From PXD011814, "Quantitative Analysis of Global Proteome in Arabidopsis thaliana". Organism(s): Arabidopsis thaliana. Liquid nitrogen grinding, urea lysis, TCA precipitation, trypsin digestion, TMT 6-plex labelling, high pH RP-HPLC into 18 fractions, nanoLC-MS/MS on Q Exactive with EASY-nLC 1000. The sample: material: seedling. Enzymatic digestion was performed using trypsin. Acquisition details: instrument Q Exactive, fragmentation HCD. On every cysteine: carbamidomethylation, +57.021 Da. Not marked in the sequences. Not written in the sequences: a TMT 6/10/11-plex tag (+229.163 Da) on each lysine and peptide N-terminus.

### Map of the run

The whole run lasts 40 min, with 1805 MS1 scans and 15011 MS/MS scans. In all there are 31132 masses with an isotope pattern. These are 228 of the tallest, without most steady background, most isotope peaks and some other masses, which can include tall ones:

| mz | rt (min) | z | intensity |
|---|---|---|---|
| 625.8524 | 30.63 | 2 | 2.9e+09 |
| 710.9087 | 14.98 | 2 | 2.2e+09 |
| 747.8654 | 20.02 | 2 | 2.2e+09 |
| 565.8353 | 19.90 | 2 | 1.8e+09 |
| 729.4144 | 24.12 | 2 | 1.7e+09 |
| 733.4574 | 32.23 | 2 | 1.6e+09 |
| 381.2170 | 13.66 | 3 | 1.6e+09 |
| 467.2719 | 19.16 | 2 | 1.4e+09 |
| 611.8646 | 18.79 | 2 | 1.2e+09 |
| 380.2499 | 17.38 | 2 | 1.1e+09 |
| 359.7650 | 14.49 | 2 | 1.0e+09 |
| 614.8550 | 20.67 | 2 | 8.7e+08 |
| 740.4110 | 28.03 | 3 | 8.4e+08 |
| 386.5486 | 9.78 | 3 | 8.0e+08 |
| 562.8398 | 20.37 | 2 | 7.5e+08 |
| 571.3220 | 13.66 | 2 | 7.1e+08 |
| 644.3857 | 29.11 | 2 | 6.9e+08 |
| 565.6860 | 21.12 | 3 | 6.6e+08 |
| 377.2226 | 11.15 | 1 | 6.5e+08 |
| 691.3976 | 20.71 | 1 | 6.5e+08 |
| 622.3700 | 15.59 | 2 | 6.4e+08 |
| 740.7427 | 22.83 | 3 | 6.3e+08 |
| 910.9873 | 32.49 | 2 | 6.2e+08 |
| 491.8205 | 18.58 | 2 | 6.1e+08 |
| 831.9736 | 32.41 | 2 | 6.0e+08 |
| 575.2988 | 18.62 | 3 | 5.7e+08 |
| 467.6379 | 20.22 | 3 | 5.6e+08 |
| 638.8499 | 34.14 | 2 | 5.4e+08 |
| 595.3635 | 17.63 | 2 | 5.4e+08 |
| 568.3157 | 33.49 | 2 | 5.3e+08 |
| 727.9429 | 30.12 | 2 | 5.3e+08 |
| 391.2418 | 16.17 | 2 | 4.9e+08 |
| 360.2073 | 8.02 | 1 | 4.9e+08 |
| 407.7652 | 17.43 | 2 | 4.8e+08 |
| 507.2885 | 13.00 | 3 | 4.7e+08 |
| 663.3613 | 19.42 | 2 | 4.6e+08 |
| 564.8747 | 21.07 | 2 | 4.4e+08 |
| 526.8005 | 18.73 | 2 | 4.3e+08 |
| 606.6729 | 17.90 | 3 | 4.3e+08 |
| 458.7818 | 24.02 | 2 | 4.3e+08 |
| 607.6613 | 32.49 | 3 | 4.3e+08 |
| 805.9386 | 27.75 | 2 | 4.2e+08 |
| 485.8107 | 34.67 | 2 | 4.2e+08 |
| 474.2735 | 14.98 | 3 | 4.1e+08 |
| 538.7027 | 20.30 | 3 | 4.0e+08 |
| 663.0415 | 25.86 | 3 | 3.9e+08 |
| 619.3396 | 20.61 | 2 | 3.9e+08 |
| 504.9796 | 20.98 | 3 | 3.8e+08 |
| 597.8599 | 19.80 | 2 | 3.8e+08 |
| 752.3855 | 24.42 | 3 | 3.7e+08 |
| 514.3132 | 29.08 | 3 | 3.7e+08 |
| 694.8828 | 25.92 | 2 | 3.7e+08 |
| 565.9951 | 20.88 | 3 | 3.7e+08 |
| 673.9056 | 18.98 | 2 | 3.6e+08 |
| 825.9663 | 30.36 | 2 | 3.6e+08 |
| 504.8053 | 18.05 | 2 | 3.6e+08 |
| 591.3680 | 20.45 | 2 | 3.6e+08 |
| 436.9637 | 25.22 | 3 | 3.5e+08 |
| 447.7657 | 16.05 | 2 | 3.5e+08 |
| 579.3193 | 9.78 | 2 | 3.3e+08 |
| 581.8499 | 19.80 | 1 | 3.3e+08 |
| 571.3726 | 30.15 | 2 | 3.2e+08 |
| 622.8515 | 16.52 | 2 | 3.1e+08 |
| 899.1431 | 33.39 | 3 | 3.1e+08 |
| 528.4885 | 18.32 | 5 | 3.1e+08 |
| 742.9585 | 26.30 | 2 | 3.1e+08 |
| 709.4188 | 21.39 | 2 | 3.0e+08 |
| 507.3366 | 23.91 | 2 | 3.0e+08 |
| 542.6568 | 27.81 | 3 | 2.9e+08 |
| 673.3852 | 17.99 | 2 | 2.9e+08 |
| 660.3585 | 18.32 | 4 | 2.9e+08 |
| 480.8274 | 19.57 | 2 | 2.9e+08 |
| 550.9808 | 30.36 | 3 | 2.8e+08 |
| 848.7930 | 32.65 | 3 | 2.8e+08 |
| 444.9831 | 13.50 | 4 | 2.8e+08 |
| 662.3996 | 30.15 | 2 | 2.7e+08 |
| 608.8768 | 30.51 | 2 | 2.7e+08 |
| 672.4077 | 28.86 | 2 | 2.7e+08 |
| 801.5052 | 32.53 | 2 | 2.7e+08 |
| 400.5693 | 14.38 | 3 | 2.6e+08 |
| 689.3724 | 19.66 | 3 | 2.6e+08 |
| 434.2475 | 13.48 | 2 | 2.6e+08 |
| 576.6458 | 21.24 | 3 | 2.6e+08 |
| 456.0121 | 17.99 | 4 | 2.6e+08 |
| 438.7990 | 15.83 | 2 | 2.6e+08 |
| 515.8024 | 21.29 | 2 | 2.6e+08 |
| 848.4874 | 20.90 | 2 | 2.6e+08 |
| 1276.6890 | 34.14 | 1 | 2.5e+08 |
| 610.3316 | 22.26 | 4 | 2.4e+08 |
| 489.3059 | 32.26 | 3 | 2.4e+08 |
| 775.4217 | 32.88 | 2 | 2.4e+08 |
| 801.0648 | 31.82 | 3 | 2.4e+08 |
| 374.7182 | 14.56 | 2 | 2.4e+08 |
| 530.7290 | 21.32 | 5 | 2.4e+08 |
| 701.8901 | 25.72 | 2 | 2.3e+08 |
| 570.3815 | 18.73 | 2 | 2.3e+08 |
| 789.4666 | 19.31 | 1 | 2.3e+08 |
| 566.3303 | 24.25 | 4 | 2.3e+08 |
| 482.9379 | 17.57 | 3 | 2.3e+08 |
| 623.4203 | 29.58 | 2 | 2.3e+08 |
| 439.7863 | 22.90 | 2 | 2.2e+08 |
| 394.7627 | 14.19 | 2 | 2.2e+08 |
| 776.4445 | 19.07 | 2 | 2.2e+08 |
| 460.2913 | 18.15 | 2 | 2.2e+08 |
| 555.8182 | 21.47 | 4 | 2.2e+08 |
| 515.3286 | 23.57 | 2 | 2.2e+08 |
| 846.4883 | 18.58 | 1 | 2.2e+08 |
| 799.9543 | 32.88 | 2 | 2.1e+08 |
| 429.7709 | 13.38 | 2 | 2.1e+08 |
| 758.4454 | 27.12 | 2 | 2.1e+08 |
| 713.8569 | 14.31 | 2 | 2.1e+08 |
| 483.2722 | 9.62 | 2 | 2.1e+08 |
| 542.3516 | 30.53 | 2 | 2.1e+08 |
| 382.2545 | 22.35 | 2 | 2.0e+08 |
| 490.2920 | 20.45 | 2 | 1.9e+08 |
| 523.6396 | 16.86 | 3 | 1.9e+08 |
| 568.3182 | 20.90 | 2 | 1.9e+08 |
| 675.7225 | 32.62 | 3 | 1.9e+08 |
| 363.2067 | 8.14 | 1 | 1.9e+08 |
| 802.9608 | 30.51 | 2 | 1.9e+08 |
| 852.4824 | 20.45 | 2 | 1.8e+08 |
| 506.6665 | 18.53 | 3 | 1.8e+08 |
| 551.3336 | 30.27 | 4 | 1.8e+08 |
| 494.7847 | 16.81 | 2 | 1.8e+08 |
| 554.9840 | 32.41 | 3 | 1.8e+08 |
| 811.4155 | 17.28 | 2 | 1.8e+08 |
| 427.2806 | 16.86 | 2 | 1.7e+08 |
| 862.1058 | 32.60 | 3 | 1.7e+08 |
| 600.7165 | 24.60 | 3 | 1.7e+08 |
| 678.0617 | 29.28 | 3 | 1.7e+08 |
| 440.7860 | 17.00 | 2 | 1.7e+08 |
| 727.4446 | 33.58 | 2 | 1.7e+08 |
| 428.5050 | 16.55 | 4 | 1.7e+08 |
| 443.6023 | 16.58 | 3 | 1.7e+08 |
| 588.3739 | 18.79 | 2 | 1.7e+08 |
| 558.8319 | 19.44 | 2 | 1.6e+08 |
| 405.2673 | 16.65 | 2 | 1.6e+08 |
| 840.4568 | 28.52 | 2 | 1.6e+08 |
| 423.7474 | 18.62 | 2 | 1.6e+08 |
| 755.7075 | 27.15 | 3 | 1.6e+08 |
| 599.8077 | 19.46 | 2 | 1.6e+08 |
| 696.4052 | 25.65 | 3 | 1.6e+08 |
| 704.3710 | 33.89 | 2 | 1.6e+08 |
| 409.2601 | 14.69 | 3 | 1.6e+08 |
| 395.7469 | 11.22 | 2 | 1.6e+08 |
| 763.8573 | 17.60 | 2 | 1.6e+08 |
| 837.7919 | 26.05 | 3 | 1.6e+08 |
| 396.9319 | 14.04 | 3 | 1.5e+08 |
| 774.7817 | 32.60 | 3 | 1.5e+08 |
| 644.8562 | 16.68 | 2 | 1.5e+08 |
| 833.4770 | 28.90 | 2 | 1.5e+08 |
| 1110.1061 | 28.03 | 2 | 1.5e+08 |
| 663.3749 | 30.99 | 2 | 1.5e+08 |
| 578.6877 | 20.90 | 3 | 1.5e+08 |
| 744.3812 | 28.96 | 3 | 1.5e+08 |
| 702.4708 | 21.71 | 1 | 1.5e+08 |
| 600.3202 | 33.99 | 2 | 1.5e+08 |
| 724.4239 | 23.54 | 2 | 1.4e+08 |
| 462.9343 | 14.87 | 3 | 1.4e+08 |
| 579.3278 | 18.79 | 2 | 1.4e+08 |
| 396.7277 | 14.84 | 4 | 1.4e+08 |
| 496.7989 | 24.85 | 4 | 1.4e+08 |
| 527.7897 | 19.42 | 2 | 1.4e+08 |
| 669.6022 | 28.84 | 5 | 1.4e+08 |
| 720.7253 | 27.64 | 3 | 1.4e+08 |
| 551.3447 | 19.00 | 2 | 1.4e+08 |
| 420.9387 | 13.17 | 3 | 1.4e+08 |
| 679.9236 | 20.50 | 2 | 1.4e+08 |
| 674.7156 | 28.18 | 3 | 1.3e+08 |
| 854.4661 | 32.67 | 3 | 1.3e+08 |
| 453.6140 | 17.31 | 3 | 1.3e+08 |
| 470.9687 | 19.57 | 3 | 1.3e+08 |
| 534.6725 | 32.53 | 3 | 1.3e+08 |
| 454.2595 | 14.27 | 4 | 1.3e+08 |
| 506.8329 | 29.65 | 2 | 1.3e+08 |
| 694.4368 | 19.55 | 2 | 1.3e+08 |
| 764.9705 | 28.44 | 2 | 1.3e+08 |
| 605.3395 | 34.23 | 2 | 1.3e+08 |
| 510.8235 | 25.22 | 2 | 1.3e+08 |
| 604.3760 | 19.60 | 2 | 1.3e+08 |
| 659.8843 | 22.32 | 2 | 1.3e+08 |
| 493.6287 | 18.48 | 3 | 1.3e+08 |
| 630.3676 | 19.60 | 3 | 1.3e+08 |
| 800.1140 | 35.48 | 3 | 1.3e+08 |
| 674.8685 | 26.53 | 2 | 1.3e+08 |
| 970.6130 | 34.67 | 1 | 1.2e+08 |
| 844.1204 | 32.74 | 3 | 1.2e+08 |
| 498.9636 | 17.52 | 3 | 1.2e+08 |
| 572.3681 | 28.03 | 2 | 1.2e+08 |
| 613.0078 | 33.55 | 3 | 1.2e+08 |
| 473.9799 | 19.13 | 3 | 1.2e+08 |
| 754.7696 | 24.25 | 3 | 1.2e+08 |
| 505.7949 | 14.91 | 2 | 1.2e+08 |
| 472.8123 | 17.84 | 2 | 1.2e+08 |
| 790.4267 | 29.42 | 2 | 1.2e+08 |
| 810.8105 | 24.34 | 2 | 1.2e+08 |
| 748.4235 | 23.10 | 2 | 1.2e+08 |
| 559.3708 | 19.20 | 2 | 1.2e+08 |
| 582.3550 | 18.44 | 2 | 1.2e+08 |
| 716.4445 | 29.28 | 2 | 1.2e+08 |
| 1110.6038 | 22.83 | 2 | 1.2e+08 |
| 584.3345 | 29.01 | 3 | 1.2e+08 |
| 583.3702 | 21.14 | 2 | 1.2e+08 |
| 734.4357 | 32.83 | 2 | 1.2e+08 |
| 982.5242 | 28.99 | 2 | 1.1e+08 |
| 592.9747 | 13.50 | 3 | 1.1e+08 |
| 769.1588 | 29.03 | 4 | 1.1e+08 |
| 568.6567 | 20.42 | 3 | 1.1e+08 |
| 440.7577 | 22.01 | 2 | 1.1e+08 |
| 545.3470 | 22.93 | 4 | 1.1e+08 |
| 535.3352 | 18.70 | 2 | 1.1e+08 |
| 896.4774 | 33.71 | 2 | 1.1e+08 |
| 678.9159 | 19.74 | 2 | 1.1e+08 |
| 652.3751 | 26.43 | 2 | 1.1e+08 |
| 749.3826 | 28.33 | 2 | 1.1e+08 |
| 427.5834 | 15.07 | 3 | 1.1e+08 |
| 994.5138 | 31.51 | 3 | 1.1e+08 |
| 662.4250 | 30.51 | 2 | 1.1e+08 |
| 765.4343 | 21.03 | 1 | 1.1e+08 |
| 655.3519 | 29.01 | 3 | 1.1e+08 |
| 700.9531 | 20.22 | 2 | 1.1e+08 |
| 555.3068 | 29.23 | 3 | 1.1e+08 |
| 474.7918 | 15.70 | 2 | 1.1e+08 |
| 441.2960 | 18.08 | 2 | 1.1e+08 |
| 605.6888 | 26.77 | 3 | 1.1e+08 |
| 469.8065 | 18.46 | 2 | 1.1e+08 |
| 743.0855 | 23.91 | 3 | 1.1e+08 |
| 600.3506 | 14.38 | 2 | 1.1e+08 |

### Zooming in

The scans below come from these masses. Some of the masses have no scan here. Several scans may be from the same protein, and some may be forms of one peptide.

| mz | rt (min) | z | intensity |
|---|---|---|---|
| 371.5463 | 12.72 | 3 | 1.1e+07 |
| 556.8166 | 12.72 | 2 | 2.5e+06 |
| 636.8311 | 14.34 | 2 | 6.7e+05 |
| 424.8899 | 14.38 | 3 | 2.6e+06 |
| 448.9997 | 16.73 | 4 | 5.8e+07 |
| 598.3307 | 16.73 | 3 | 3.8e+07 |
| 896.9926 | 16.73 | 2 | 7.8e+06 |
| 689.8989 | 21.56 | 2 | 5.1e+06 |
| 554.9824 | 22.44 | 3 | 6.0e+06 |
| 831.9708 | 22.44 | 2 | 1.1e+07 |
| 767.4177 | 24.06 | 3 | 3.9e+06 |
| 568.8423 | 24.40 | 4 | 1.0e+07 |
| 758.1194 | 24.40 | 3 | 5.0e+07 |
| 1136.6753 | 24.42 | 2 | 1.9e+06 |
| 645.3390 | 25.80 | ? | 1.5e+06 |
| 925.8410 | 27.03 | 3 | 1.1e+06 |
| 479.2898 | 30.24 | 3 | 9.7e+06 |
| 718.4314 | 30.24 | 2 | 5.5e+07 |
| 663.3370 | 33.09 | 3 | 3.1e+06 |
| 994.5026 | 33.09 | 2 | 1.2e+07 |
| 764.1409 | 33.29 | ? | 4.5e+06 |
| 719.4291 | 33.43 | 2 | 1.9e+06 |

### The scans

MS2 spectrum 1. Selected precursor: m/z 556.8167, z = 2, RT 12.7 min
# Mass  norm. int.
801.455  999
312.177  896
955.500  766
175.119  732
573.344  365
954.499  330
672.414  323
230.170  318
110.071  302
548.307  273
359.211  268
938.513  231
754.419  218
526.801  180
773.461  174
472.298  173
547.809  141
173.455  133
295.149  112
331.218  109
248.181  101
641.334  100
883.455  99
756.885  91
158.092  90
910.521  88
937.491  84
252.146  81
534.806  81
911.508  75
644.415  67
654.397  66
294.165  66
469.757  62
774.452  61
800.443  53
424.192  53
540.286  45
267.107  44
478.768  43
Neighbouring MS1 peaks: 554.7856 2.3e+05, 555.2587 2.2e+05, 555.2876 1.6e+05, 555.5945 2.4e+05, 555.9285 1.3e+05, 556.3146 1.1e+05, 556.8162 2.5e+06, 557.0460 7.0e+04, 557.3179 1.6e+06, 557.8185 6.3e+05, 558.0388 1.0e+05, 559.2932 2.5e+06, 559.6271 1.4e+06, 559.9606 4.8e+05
ID: ELTVEHR 0.99
Protein: Solanesyl diphosphate synthase 2, chloroplastic (SPS2, Q76FS5)
Labelled peaks:
  175.119 y1
  312.177 y2
  540.286 y4
  641.334 y5
  754.419 y6
  359.211 b1
  472.298 b2
  573.344 b3
  672.414 b4
  801.455 b5
  938.513 b6
  469.757 b6++
  158.092 y1-NH3
  294.165 y2-H2O
  295.149 y2-NH3
  424.192 y3-NH3
  654.397 b4-H2O
  331.218 a1
  644.415 a4
  773.461 a5
  910.521 a6
  547.809 p-H2O++
  548.307 p-NH3++
  267.107 int(EH)
  110.071 Imm-H
  230.170 whole tag

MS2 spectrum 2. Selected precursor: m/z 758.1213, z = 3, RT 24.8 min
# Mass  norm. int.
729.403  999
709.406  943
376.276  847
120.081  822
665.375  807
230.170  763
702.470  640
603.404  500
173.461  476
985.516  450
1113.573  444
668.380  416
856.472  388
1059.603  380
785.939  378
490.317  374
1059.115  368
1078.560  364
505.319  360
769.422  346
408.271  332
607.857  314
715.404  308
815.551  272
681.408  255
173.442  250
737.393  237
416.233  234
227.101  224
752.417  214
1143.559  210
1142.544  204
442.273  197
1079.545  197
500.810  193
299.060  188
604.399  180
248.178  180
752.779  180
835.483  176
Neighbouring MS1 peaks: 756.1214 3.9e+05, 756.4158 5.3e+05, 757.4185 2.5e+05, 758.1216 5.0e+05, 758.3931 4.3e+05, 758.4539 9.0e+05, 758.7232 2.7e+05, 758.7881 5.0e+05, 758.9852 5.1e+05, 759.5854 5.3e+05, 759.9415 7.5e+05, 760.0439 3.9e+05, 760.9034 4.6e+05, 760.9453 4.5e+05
ID: LKDANVDDQIVLNK 0.99
Protein: Large ribosomal subunit protein bL21c (RPL21, P51412)
Labelled peaks:
  376.276 y1
  490.317 y2
  603.404 y3
  702.470 y4
  815.551 b3
  408.271 b3++
  500.810 b5++
  607.857 b7++
  665.375 b8++
  729.403 b9++
  785.939 b10++
  835.483 b11++
  230.170 whole tag

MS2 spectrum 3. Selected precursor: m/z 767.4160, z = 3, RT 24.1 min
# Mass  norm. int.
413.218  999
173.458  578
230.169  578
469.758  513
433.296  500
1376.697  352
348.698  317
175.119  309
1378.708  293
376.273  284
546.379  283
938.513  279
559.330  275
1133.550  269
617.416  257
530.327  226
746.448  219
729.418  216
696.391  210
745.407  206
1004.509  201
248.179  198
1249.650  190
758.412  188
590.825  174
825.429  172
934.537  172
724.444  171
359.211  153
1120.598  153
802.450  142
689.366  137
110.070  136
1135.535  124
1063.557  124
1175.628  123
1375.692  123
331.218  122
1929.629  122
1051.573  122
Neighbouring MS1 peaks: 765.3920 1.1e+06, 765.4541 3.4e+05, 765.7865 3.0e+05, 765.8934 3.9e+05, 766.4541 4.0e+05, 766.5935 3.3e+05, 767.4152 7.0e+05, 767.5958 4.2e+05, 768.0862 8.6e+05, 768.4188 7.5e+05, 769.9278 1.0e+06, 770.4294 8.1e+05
ID: ITDHELIEGESTEALGK 0.99
Protein: Uncharacterized protein (AXX17_At1g17580, A0A178WL35)
Labelled peaks:
  376.273 y1
  433.296 y2
  546.379 y3
  617.416 y4
  746.448 y5
  934.537 y7
  1120.598 y9
  1249.650 y10
  559.330 b3
  696.391 b4
  348.698 b4++
  825.429 b5
  413.218 b5++
  938.513 b6
  469.758 b6++
  590.825 b8++
  110.070 Imm-H
  230.169 whole tag

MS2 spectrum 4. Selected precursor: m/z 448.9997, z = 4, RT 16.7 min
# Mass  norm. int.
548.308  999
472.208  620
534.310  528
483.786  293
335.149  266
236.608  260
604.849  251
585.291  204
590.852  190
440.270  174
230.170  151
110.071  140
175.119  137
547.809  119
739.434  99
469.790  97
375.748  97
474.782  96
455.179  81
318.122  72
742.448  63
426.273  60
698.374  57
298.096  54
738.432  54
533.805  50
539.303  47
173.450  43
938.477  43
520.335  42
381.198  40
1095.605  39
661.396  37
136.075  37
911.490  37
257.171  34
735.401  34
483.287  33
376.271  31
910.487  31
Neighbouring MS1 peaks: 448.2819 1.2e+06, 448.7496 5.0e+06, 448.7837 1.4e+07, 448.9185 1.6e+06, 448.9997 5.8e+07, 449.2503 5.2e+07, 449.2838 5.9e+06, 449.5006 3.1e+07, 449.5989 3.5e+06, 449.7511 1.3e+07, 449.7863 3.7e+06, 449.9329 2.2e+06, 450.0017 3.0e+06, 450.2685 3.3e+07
ID: YKESELIHCR 0.99
Protein: Chlorophyll a-b binding protein 6, chloroplastic (LHCA1, Q01667)
Labelled peaks:
  175.119 y1
  335.149 y2
  472.208 y3
  236.608 y3++
  585.291 y4
  698.374 y5
  375.748 b2++
  440.270 b3++
  483.786 b4++
  1095.605 b5
  548.308 b5++
  604.849 b6++
  661.396 b7++
  318.122 y2-NH3
  455.179 y3-NH3
  474.782 b4-H2O++
  539.303 b5-H2O++
  298.096 int(HC)
  110.071 Imm-H
  136.075 Imm-Y
  230.170 whole tag

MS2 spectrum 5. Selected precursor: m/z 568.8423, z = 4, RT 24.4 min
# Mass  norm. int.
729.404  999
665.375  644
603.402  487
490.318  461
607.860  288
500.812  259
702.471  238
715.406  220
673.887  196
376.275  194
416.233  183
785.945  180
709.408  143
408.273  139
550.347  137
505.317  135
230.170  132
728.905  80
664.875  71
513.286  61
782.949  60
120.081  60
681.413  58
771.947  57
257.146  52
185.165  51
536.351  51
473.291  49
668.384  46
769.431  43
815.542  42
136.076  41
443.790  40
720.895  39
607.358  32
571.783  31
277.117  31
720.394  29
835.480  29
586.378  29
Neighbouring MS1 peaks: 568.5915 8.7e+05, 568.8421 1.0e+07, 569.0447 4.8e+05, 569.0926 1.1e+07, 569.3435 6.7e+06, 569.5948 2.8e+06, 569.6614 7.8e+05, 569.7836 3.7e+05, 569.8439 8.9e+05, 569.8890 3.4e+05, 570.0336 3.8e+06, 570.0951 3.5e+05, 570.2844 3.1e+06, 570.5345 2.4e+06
The same neutral mass as scan 2, in a different charge state and at about the same time. Shared peaks include scan 2's b8++, b9++, b10++, b11++, y1, y2, y3 and y4.
ID: LKDANVDDQIVLNK 0.99
Protein: Large ribosomal subunit protein bL21c (RPL21, P51412)
Labelled peaks:
  376.275 y1
  490.318 y2
  603.402 y3
  702.471 y4
  815.542 b3
  408.273 b3++
  443.790 b4++
  500.812 b5++
  550.347 b6++
  607.860 b7++
  665.375 b8++
  729.404 b9++
  785.945 b10++
  835.480 b11++
  473.291 y2-NH3
  586.378 y3-NH3
  720.394 b9-H2O++
  720.895 b9-NH3++
  230.170 whole tag

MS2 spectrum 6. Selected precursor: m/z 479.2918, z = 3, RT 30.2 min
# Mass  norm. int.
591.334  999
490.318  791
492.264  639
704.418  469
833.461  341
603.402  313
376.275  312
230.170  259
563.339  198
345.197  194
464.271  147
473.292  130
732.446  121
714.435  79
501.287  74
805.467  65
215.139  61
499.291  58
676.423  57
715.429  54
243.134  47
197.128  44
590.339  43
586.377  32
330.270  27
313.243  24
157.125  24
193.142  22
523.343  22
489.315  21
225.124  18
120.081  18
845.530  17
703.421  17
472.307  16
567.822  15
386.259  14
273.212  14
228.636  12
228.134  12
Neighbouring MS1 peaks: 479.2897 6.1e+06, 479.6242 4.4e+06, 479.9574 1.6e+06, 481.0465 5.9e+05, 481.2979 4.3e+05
ID: DFVLELNK 0.99
Protein: Caffeoyl-CoA O-methyltransferase 1 (CCOAOMT1, O49499)
Labelled peaks:
  376.275 y1
  490.318 y2
  603.402 y3
  732.446 y4
  845.530 y5
  345.197 b1
  492.264 b2
  591.334 b3
  704.418 b4
  833.461 b5
  472.307 y2-H2O
  586.377 y3-NH3
  714.435 y4-H2O
  464.271 a2
  563.339 a3
  676.423 a4
  805.467 a5
  215.139 int(LE-CO)
  225.124 int(LE-H2O)
  228.134 int(LN)
  243.134 int(LE)
  120.081 Imm-F
  230.170 whole tag

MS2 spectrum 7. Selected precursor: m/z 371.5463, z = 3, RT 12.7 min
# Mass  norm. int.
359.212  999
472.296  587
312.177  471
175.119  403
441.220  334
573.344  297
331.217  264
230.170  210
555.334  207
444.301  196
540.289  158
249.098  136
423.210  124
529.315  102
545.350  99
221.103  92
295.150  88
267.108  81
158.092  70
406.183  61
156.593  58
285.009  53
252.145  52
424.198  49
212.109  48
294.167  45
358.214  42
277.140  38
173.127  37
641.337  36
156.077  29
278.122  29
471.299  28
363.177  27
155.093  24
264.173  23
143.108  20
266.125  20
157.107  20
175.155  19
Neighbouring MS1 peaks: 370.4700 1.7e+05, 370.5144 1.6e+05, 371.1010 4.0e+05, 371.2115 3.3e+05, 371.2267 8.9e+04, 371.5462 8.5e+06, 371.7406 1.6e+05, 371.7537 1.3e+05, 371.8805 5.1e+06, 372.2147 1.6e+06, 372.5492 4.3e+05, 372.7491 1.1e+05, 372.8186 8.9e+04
Same neutral mass as scan 1, in a different charge state and at about the same time. Shared peaks include that scan's b1, b2, b3, y1, y2, y4 and y5.
ID: ELTVEHR 0.99
Protein: Solanesyl diphosphate synthase 2, chloroplastic (SPS2, Q76FS5)
Labelled peaks:
  175.119 y1
  312.177 y2
  156.593 y2++
  441.220 y3
  540.289 y4
  641.337 y5
  252.145 y6+++
  359.212 b1
  472.296 b2
  573.344 b3
  157.107 y1-H2O
  158.092 y1-NH3
  294.167 y2-H2O
  295.150 y2-NH3
  423.210 y3-H2O
  424.198 y3-NH3
  212.109 y3-H2O++
  555.334 b3-H2O
  331.217 a1
  444.301 a2
  545.350 a3
  249.098 int(EH-H2O)
  267.108 int(EH)
  230.170 whole tag

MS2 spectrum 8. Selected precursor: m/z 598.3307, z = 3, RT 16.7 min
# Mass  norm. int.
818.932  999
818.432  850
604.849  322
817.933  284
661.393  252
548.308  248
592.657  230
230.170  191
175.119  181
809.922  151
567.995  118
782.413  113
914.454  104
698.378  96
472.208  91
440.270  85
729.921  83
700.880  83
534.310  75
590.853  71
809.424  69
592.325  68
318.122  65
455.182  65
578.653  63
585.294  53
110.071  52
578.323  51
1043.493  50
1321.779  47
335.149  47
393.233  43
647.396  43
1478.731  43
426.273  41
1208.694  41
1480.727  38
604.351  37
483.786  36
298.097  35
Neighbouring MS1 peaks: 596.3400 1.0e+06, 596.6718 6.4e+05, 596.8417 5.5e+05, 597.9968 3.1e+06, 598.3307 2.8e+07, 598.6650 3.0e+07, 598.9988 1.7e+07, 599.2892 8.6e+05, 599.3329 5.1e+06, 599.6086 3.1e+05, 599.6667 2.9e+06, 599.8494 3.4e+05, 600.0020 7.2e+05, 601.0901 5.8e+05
The same neutral mass as scan 4, in a different charge state and at about the same time. The peaks in common include that scan's b5++, b6++, b7++, y1, y2, y3, y4 and y5.
ID: YKESELIHCR 0.99
Protein: Chlorophyll a-b binding protein 6, chloroplastic (LHCA1, Q01667)
Labelled peaks:
  175.119 y1
  335.149 y2
  472.208 y3
  585.294 y4
  698.378 y5
  914.454 y7
  1043.493 y8
  700.880 y9++
  393.233 b1
  440.270 b3++
  483.786 b4++
  548.308 b5++
  1208.694 b6
  604.849 b6++
  1321.779 b7
  661.393 b7++
  729.921 b8++
  318.122 y2-NH3
  455.182 y3-NH3
  592.325 p-H2O+++
  592.657 p-NH3+++
  298.097 int(HC)
  110.071 Imm-H
  230.170 whole tag

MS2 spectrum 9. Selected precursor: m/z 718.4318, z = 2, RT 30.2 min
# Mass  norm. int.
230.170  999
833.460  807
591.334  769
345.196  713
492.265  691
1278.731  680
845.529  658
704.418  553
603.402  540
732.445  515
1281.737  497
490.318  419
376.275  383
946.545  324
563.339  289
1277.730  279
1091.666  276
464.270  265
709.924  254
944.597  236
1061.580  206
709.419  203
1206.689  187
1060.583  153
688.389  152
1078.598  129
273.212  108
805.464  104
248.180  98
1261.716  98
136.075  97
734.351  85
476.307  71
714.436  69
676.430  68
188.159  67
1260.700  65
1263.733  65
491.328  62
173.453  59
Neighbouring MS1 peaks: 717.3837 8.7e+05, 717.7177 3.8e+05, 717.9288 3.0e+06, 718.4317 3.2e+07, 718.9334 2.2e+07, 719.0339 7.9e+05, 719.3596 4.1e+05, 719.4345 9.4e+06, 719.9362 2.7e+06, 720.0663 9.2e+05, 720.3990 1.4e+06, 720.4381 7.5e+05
The same neutral mass as scan 6, in a different charge state and at about the same time. The peaks in common include that scan's b3, b4, b5, y1, y2, y3, y4 and y5.
ID: DFVLELNK 0.99
Protein: Caffeoyl-CoA O-methyltransferase 1 (CCOAOMT1, O49499)
Labelled peaks:
  376.275 y1
  490.318 y2
  603.402 y3
  732.445 y4
  845.529 y5
  944.597 y6
  1091.666 y7
  345.196 b1
  492.265 b2
  591.334 b3
  704.418 b4
  833.460 b5
  946.545 b6
  1060.583 b7
  714.436 y4-H2O
  464.270 a2
  563.339 a3
  805.464 a5
  709.419 p-H2O++
  709.924 p-NH3++
  230.170 whole tag

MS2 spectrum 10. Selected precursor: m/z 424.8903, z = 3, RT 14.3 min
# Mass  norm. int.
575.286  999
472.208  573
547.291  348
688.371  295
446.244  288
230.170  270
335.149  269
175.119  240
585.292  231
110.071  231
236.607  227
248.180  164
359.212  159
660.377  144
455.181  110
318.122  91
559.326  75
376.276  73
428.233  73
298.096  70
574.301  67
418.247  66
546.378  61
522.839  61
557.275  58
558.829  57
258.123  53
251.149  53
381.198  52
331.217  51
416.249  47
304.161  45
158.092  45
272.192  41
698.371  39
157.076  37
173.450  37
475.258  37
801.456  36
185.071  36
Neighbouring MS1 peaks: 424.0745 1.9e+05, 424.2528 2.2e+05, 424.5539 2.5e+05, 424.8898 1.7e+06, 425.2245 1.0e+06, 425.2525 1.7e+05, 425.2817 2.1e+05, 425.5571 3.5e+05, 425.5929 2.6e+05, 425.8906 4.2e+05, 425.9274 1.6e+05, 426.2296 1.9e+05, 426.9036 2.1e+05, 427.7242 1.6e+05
Compared with scan 4, the neutral mass is about 520.32 Da lighter. Shared peaks include that scan's y1, y2, y3, y3++, y4 and y5. Moved by the same mass: scan 4's b5 to 575.286 (b3 here).
ID: ESELIHCR 0.99
Protein: Chlorophyll a-b binding protein 6, chloroplastic (LHCA1, Q01667)
Labelled peaks:
  175.119 y1
  335.149 y2
  472.208 y3
  236.607 y3++
  585.292 y4
  698.371 y5
  359.212 b1
  446.244 b2
  575.286 b3
  688.371 b4
  801.456 b5
  158.092 y1-NH3
  318.122 y2-NH3
  455.181 y3-NH3
  428.233 b2-H2O
  557.275 b3-H2O
  331.217 a1
  418.247 a2
  547.291 a3
  660.377 a4
  251.149 int(IH)
  298.096 int(HC)
  110.071 Imm-H
  230.170 whole tag

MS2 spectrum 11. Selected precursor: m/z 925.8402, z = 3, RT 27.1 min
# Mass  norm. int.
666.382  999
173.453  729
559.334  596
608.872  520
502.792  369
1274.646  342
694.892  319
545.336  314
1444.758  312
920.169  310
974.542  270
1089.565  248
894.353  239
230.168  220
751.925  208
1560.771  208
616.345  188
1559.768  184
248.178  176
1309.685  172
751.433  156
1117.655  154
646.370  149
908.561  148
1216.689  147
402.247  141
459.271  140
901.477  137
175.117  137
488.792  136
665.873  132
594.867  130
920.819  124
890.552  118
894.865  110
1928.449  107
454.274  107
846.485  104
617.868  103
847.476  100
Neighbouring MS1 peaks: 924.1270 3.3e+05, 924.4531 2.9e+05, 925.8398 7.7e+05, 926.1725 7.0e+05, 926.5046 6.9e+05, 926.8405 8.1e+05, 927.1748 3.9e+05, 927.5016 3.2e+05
ID: SKENSLVN(deam)GIGQDQTVMLNLR 0.99
Protein: Solanesyl diphosphate synthase 2, chloroplastic (SPS2, Q76FS5)
Labelled peaks:
  175.117 y1
  402.247 y3
  646.370 y5
  846.485 y7
  974.542 y8
  1089.565 y9
  1274.646 y11
  1444.758 y13
  1559.768 y14
  459.271 b4++
  502.792 b5++
  1117.655 b6
  559.334 b6++
  608.872 b7++
  666.382 b8++
  694.892 b9++
  751.433 b10++
  901.477 b13++
  920.169 p-NH3+++
  230.168 whole tag
  1560.771 y14 isotope

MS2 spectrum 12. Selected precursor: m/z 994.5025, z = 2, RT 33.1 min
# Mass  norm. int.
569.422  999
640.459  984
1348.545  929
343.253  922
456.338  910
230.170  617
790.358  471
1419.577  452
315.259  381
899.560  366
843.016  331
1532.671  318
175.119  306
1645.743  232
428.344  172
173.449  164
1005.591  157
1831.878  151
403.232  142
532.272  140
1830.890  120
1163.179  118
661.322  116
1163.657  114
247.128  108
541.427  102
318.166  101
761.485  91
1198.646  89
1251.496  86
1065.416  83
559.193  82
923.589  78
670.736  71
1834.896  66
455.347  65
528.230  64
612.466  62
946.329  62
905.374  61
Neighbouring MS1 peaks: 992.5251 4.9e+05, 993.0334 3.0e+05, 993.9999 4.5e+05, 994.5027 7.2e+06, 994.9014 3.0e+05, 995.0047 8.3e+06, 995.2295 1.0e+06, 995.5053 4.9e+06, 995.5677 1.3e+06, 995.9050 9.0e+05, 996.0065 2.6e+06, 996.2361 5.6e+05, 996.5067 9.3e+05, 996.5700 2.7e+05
ID: LILAPWCDEEEVER 0.99
Protein: Proline--tRNA ligase, cytoplasmic (At3g62120, Q9M1R2)
Labelled peaks:
  175.119 y1
  403.232 y3
  532.272 y4
  661.322 y5
  790.358 y6
  905.374 y7
  1065.416 y8
  1251.496 y9
  1348.545 y10
  1419.577 y11
  1532.671 y12
  1645.743 y13
  343.253 b1
  456.338 b2
  569.422 b3
  640.459 b4
  923.589 b6
  1198.646 b8
  315.259 a1
  428.344 a2
  541.427 a3
  612.466 a4
  559.193 int(PWCD)
  230.170 whole tag

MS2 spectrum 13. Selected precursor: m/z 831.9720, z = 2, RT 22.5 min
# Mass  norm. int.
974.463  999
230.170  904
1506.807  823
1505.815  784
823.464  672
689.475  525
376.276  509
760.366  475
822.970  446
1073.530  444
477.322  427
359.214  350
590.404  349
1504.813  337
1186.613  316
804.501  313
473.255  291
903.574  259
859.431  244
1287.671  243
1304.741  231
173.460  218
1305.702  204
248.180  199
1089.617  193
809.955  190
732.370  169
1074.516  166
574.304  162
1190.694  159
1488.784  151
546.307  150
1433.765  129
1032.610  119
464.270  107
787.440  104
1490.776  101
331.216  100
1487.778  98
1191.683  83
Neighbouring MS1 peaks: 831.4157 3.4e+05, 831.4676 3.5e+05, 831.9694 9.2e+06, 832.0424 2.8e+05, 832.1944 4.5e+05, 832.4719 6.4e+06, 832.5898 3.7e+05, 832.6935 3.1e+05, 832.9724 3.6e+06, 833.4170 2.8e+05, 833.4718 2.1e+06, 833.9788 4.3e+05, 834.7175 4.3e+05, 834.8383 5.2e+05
ID: ENTGEVDVLTK 0.99
Protein: Signal peptidase complex catalytic subunit SEC11 (At1g52600, Q570X6)
Labelled peaks:
  376.276 y1
  477.322 y2
  590.404 y3
  689.475 y4
  804.501 y5
  903.574 y6
  1032.610 y7
  1190.694 y9
  1304.741 y10
  359.214 b1
  473.255 b2
  574.304 b3
  760.366 b5
  859.431 b6
  974.463 b7
  1073.530 b8
  1186.613 b9
  1287.671 b10
  331.216 a1
  546.307 a3
  732.370 a5
  822.970 p-H2O++
  823.464 p-NH3++
  230.170 whole tag

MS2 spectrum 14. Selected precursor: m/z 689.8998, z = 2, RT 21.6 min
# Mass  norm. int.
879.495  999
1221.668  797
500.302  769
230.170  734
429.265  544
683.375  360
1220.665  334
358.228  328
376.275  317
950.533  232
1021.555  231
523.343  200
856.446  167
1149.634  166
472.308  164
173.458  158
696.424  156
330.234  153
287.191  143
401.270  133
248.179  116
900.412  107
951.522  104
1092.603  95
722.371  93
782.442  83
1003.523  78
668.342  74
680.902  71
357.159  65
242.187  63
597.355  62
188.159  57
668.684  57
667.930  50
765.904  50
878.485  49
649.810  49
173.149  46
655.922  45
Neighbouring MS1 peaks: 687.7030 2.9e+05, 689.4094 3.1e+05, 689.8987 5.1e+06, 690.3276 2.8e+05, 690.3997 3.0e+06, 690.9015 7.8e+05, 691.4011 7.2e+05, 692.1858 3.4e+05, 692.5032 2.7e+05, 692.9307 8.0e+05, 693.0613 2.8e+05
ID: GAAAPVCFK 0.99
Protein: Transducin/WD40 repeat-like superfamily protein (TWD40-1, F4J0P2)
Labelled peaks:
  376.275 y1
  523.343 y2
  683.375 y3
  782.442 y4
  879.495 y5
  950.533 y6
  1092.603 y8
  287.191 b1
  358.228 b2
  429.265 b3
  500.302 b4
  597.355 b5
  696.424 b6
  856.446 b7
  1003.523 b8
  330.234 a2
  401.270 a3
  472.308 a4
  357.159 int(PVC)
  230.170 whole tag

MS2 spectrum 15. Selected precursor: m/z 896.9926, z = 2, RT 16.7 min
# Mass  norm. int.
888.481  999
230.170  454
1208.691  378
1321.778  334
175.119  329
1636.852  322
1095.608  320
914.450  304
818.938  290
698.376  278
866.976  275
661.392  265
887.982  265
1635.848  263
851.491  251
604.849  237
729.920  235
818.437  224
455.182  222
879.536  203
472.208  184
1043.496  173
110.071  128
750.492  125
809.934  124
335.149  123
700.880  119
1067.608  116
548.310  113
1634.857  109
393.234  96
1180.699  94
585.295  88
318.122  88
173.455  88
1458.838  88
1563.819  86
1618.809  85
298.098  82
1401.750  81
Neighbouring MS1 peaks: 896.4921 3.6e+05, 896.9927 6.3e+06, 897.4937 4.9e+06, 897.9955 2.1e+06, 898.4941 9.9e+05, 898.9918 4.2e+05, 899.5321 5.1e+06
Same neutral mass as scan 8, in a different charge state and at about the same time. Recurring here: scan 8's y1, y2, y3, y4, y5, y7, y8 and y9++.
ID: YKESELIHCR 0.99
Protein: Chlorophyll a-b binding protein 6, chloroplastic (LHCA1, Q01667)
Labelled peaks:
  175.119 y1
  335.149 y2
  472.208 y3
  585.295 y4
  698.376 y5
  914.450 y7
  1043.496 y8
  700.880 y9++
  393.234 b1
  750.492 b2
  879.536 b3
  1095.608 b5
  548.310 b5++
  1208.691 b6
  604.849 b6++
  1321.778 b7
  661.392 b7++
  1458.838 b8
  729.920 b8++
  809.934 b9++
  318.122 y2-NH3
  455.182 y3-NH3
  1067.608 a5
  1180.699 a6
  887.982 p-H2O++
  888.481 p-NH3++
  298.098 int(HC)
  110.071 Imm-H
  230.170 whole tag

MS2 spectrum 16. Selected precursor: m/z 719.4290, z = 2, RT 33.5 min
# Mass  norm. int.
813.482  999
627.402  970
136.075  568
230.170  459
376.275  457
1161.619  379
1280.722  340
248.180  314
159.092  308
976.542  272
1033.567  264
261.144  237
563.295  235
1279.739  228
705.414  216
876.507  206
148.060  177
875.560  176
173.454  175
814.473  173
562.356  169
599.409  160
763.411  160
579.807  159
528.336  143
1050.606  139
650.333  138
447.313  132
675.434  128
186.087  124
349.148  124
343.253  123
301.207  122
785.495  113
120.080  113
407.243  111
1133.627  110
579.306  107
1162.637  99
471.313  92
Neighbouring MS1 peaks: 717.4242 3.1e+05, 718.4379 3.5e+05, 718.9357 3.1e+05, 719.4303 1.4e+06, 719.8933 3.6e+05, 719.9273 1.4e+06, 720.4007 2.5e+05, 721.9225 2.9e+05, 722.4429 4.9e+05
ID: AFDSLLWK 0.99
Protein: At3g27180 (At3g27180, B3DNP3)
Labelled peaks:
  376.275 y1
  562.356 y2
  675.434 y3
  875.560 y5
  301.207 b1
  563.295 b3
  650.333 b4
  763.411 b5
  876.507 b6
  120.080 Imm-F
  159.092 Imm-W
  230.170 whole tag

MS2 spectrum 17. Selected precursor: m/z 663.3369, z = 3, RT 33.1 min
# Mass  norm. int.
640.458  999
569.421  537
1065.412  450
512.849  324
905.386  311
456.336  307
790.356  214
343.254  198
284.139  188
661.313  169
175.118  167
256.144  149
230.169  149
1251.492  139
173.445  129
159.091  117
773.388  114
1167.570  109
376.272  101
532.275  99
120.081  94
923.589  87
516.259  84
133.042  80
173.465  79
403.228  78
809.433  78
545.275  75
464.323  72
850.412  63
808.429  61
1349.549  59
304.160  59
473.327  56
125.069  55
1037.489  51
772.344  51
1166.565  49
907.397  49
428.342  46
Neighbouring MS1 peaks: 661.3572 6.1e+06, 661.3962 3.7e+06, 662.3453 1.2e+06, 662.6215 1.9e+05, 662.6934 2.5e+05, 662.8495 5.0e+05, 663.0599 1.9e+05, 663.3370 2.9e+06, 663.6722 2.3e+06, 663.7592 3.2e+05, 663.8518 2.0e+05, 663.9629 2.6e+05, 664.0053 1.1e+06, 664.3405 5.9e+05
Same neutral mass as scan 12, in a different charge state and at about the same time. Recurring here: scan 12's y1, y3, y4, y5, y6, y7, y8 and y9.
ID: LILAPWCDEEEVER 0.99
Protein: Proline--tRNA ligase, cytoplasmic (At3g62120, Q9M1R2)
Labelled peaks:
  175.118 y1
  304.160 y2
  403.228 y3
  532.275 y4
  661.313 y5
  790.356 y6
  905.386 y7
  1065.412 y8
  1251.492 y9
  343.254 b1
  456.336 b2
  569.421 b3
  640.458 b4
  923.589 b6
  772.344 y6-H2O
  428.342 a2
  256.144 int(PW-CO)
  284.139 int(PW)
  133.042 Imm-C(cam)
  159.091 Imm-W
  230.169 whole tag

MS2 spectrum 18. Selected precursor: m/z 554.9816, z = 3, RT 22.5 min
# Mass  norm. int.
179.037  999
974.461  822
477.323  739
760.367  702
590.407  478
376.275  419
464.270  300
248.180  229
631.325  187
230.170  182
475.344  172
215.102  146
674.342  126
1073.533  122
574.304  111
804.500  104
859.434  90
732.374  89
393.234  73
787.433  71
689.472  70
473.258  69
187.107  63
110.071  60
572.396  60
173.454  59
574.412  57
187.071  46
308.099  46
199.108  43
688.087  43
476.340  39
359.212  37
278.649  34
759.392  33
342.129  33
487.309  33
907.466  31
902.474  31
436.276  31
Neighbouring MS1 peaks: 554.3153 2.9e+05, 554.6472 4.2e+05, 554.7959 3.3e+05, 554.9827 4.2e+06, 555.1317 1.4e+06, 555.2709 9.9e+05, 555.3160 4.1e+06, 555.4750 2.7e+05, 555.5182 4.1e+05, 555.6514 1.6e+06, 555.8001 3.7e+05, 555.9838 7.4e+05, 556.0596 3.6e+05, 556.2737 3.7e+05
The same neutral mass as scan 13, in a different charge state and at about the same time. The peaks in common include that scan's b6, b7, b8, y1, y2, y3, y4 and y5.
ID: ENTGEVDVLTK 0.99
Protein: Signal peptidase complex catalytic subunit SEC11 (At1g52600, Q570X6)
Labelled peaks:
  376.275 y1
  477.323 y2
  590.407 y3
  689.472 y4
  804.500 y5
  359.212 b1
  473.258 b2
  574.304 b3
  631.325 b4
  760.367 b5
  859.434 b6
  974.461 b7
  1073.533 b8
  572.396 y3-H2O
  732.374 a5
  187.071 int(GE)
  187.107 int(VD-CO)
  215.102 int(VD)
  230.170 whole tag

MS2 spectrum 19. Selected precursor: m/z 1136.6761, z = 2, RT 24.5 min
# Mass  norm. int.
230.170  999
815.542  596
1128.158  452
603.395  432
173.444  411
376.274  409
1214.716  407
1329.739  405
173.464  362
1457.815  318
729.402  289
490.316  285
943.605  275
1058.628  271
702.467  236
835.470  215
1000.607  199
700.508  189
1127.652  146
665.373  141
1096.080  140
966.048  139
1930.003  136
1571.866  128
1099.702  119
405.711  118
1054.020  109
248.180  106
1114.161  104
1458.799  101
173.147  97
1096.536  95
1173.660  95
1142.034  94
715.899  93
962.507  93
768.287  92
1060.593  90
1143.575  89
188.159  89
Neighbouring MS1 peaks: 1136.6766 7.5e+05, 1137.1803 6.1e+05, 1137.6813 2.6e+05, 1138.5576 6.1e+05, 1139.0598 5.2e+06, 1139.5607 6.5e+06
The same neutral mass as scan 5, at another charge and at about the same time. Shared peaks include that scan's b3, b8++, b9++, b11++, y1, y2, y3 and y4.
ID: LKDANVDDQIVLNK 0.99
Protein: Large ribosomal subunit protein bL21c (RPL21, P51412)
Labelled peaks:
  376.274 y1
  490.316 y2
  603.395 y3
  702.467 y4
  943.605 y6
  1058.628 y7
  1173.660 y8
  700.508 b2
  815.542 b3
  1000.607 b5
  1099.702 b6
  1214.716 b7
  1329.739 b8
  665.373 b8++
  1457.815 b9
  729.402 b9++
  835.470 b11++
  1127.652 p-H2O++
  1128.158 p-NH3++
  230.170 whole tag

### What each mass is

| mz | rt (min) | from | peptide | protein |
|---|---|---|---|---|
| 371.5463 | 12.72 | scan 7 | ELTVEHR | SPS2 |
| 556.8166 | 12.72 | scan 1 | ELTVEHR | SPS2 |
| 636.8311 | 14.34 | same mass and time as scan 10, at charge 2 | ESELIHCR | LHCA1 |
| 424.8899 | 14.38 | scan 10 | ESELIHCR | LHCA1 |
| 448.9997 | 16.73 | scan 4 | YKESELIHCR | LHCA1 |
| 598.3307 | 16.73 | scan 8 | YKESELIHCR | LHCA1 |
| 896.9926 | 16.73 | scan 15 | YKESELIHCR | LHCA1 |
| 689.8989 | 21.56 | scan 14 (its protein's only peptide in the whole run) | GAAAPVCFK | TWD40-1 (rests on one peptide) |
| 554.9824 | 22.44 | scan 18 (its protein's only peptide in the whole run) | ENTGEVDVLTK | Signal peptidase complex catalytic subunit SEC11 (Q570X6) (rests on one peptide) |
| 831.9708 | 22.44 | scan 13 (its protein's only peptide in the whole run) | ENTGEVDVLTK | Signal peptidase complex catalytic subunit SEC11 (Q570X6) (rests on one peptide) |
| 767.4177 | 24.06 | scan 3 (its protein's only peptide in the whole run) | ITDHELIEGESTEALGK | Uncharacterized protein (A0A178WL35) (rests on one peptide) |
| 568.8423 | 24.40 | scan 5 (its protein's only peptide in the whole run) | LKDANVDDQIVLNK | RPL21 (rests on one peptide) |
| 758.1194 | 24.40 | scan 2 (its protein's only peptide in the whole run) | LKDANVDDQIVLNK | RPL21 (rests on one peptide) |
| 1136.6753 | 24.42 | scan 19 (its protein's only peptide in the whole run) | LKDANVDDQIVLNK | RPL21 (rests on one peptide) |
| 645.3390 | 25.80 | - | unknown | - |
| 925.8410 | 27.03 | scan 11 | SKENSLVN(deam)GIGQDQTVMLNLR | SPS2 |
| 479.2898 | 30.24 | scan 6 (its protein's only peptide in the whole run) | DFVLELNK | CCOAOMT1 (rests on one peptide) |
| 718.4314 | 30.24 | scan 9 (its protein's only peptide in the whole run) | DFVLELNK | CCOAOMT1 (rests on one peptide) |
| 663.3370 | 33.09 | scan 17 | LILAPWCDEEEVER | At3g62120 |
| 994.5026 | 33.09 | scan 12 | LILAPWCDEEEVER | At3g62120 |
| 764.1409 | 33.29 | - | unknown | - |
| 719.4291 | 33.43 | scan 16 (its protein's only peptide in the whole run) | AFDSLLWK | At3g27180 (B3DNP3) (rests on one peptide) |

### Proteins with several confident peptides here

- Scans 1, 7 and 11: 2 peptides of Solanesyl diphosphate synthase 2, chloroplastic (SPS2, Q76FS5). These scans cover residues 66-86 and 159-165 of its 417 residues.
- Scans 4, 8, 10 and 15: 2 peptides of Chlorophyll a-b binding protein 6, chloroplastic (LHCA1, Q01667). These scans cover residues 83-92 of its 241 residues.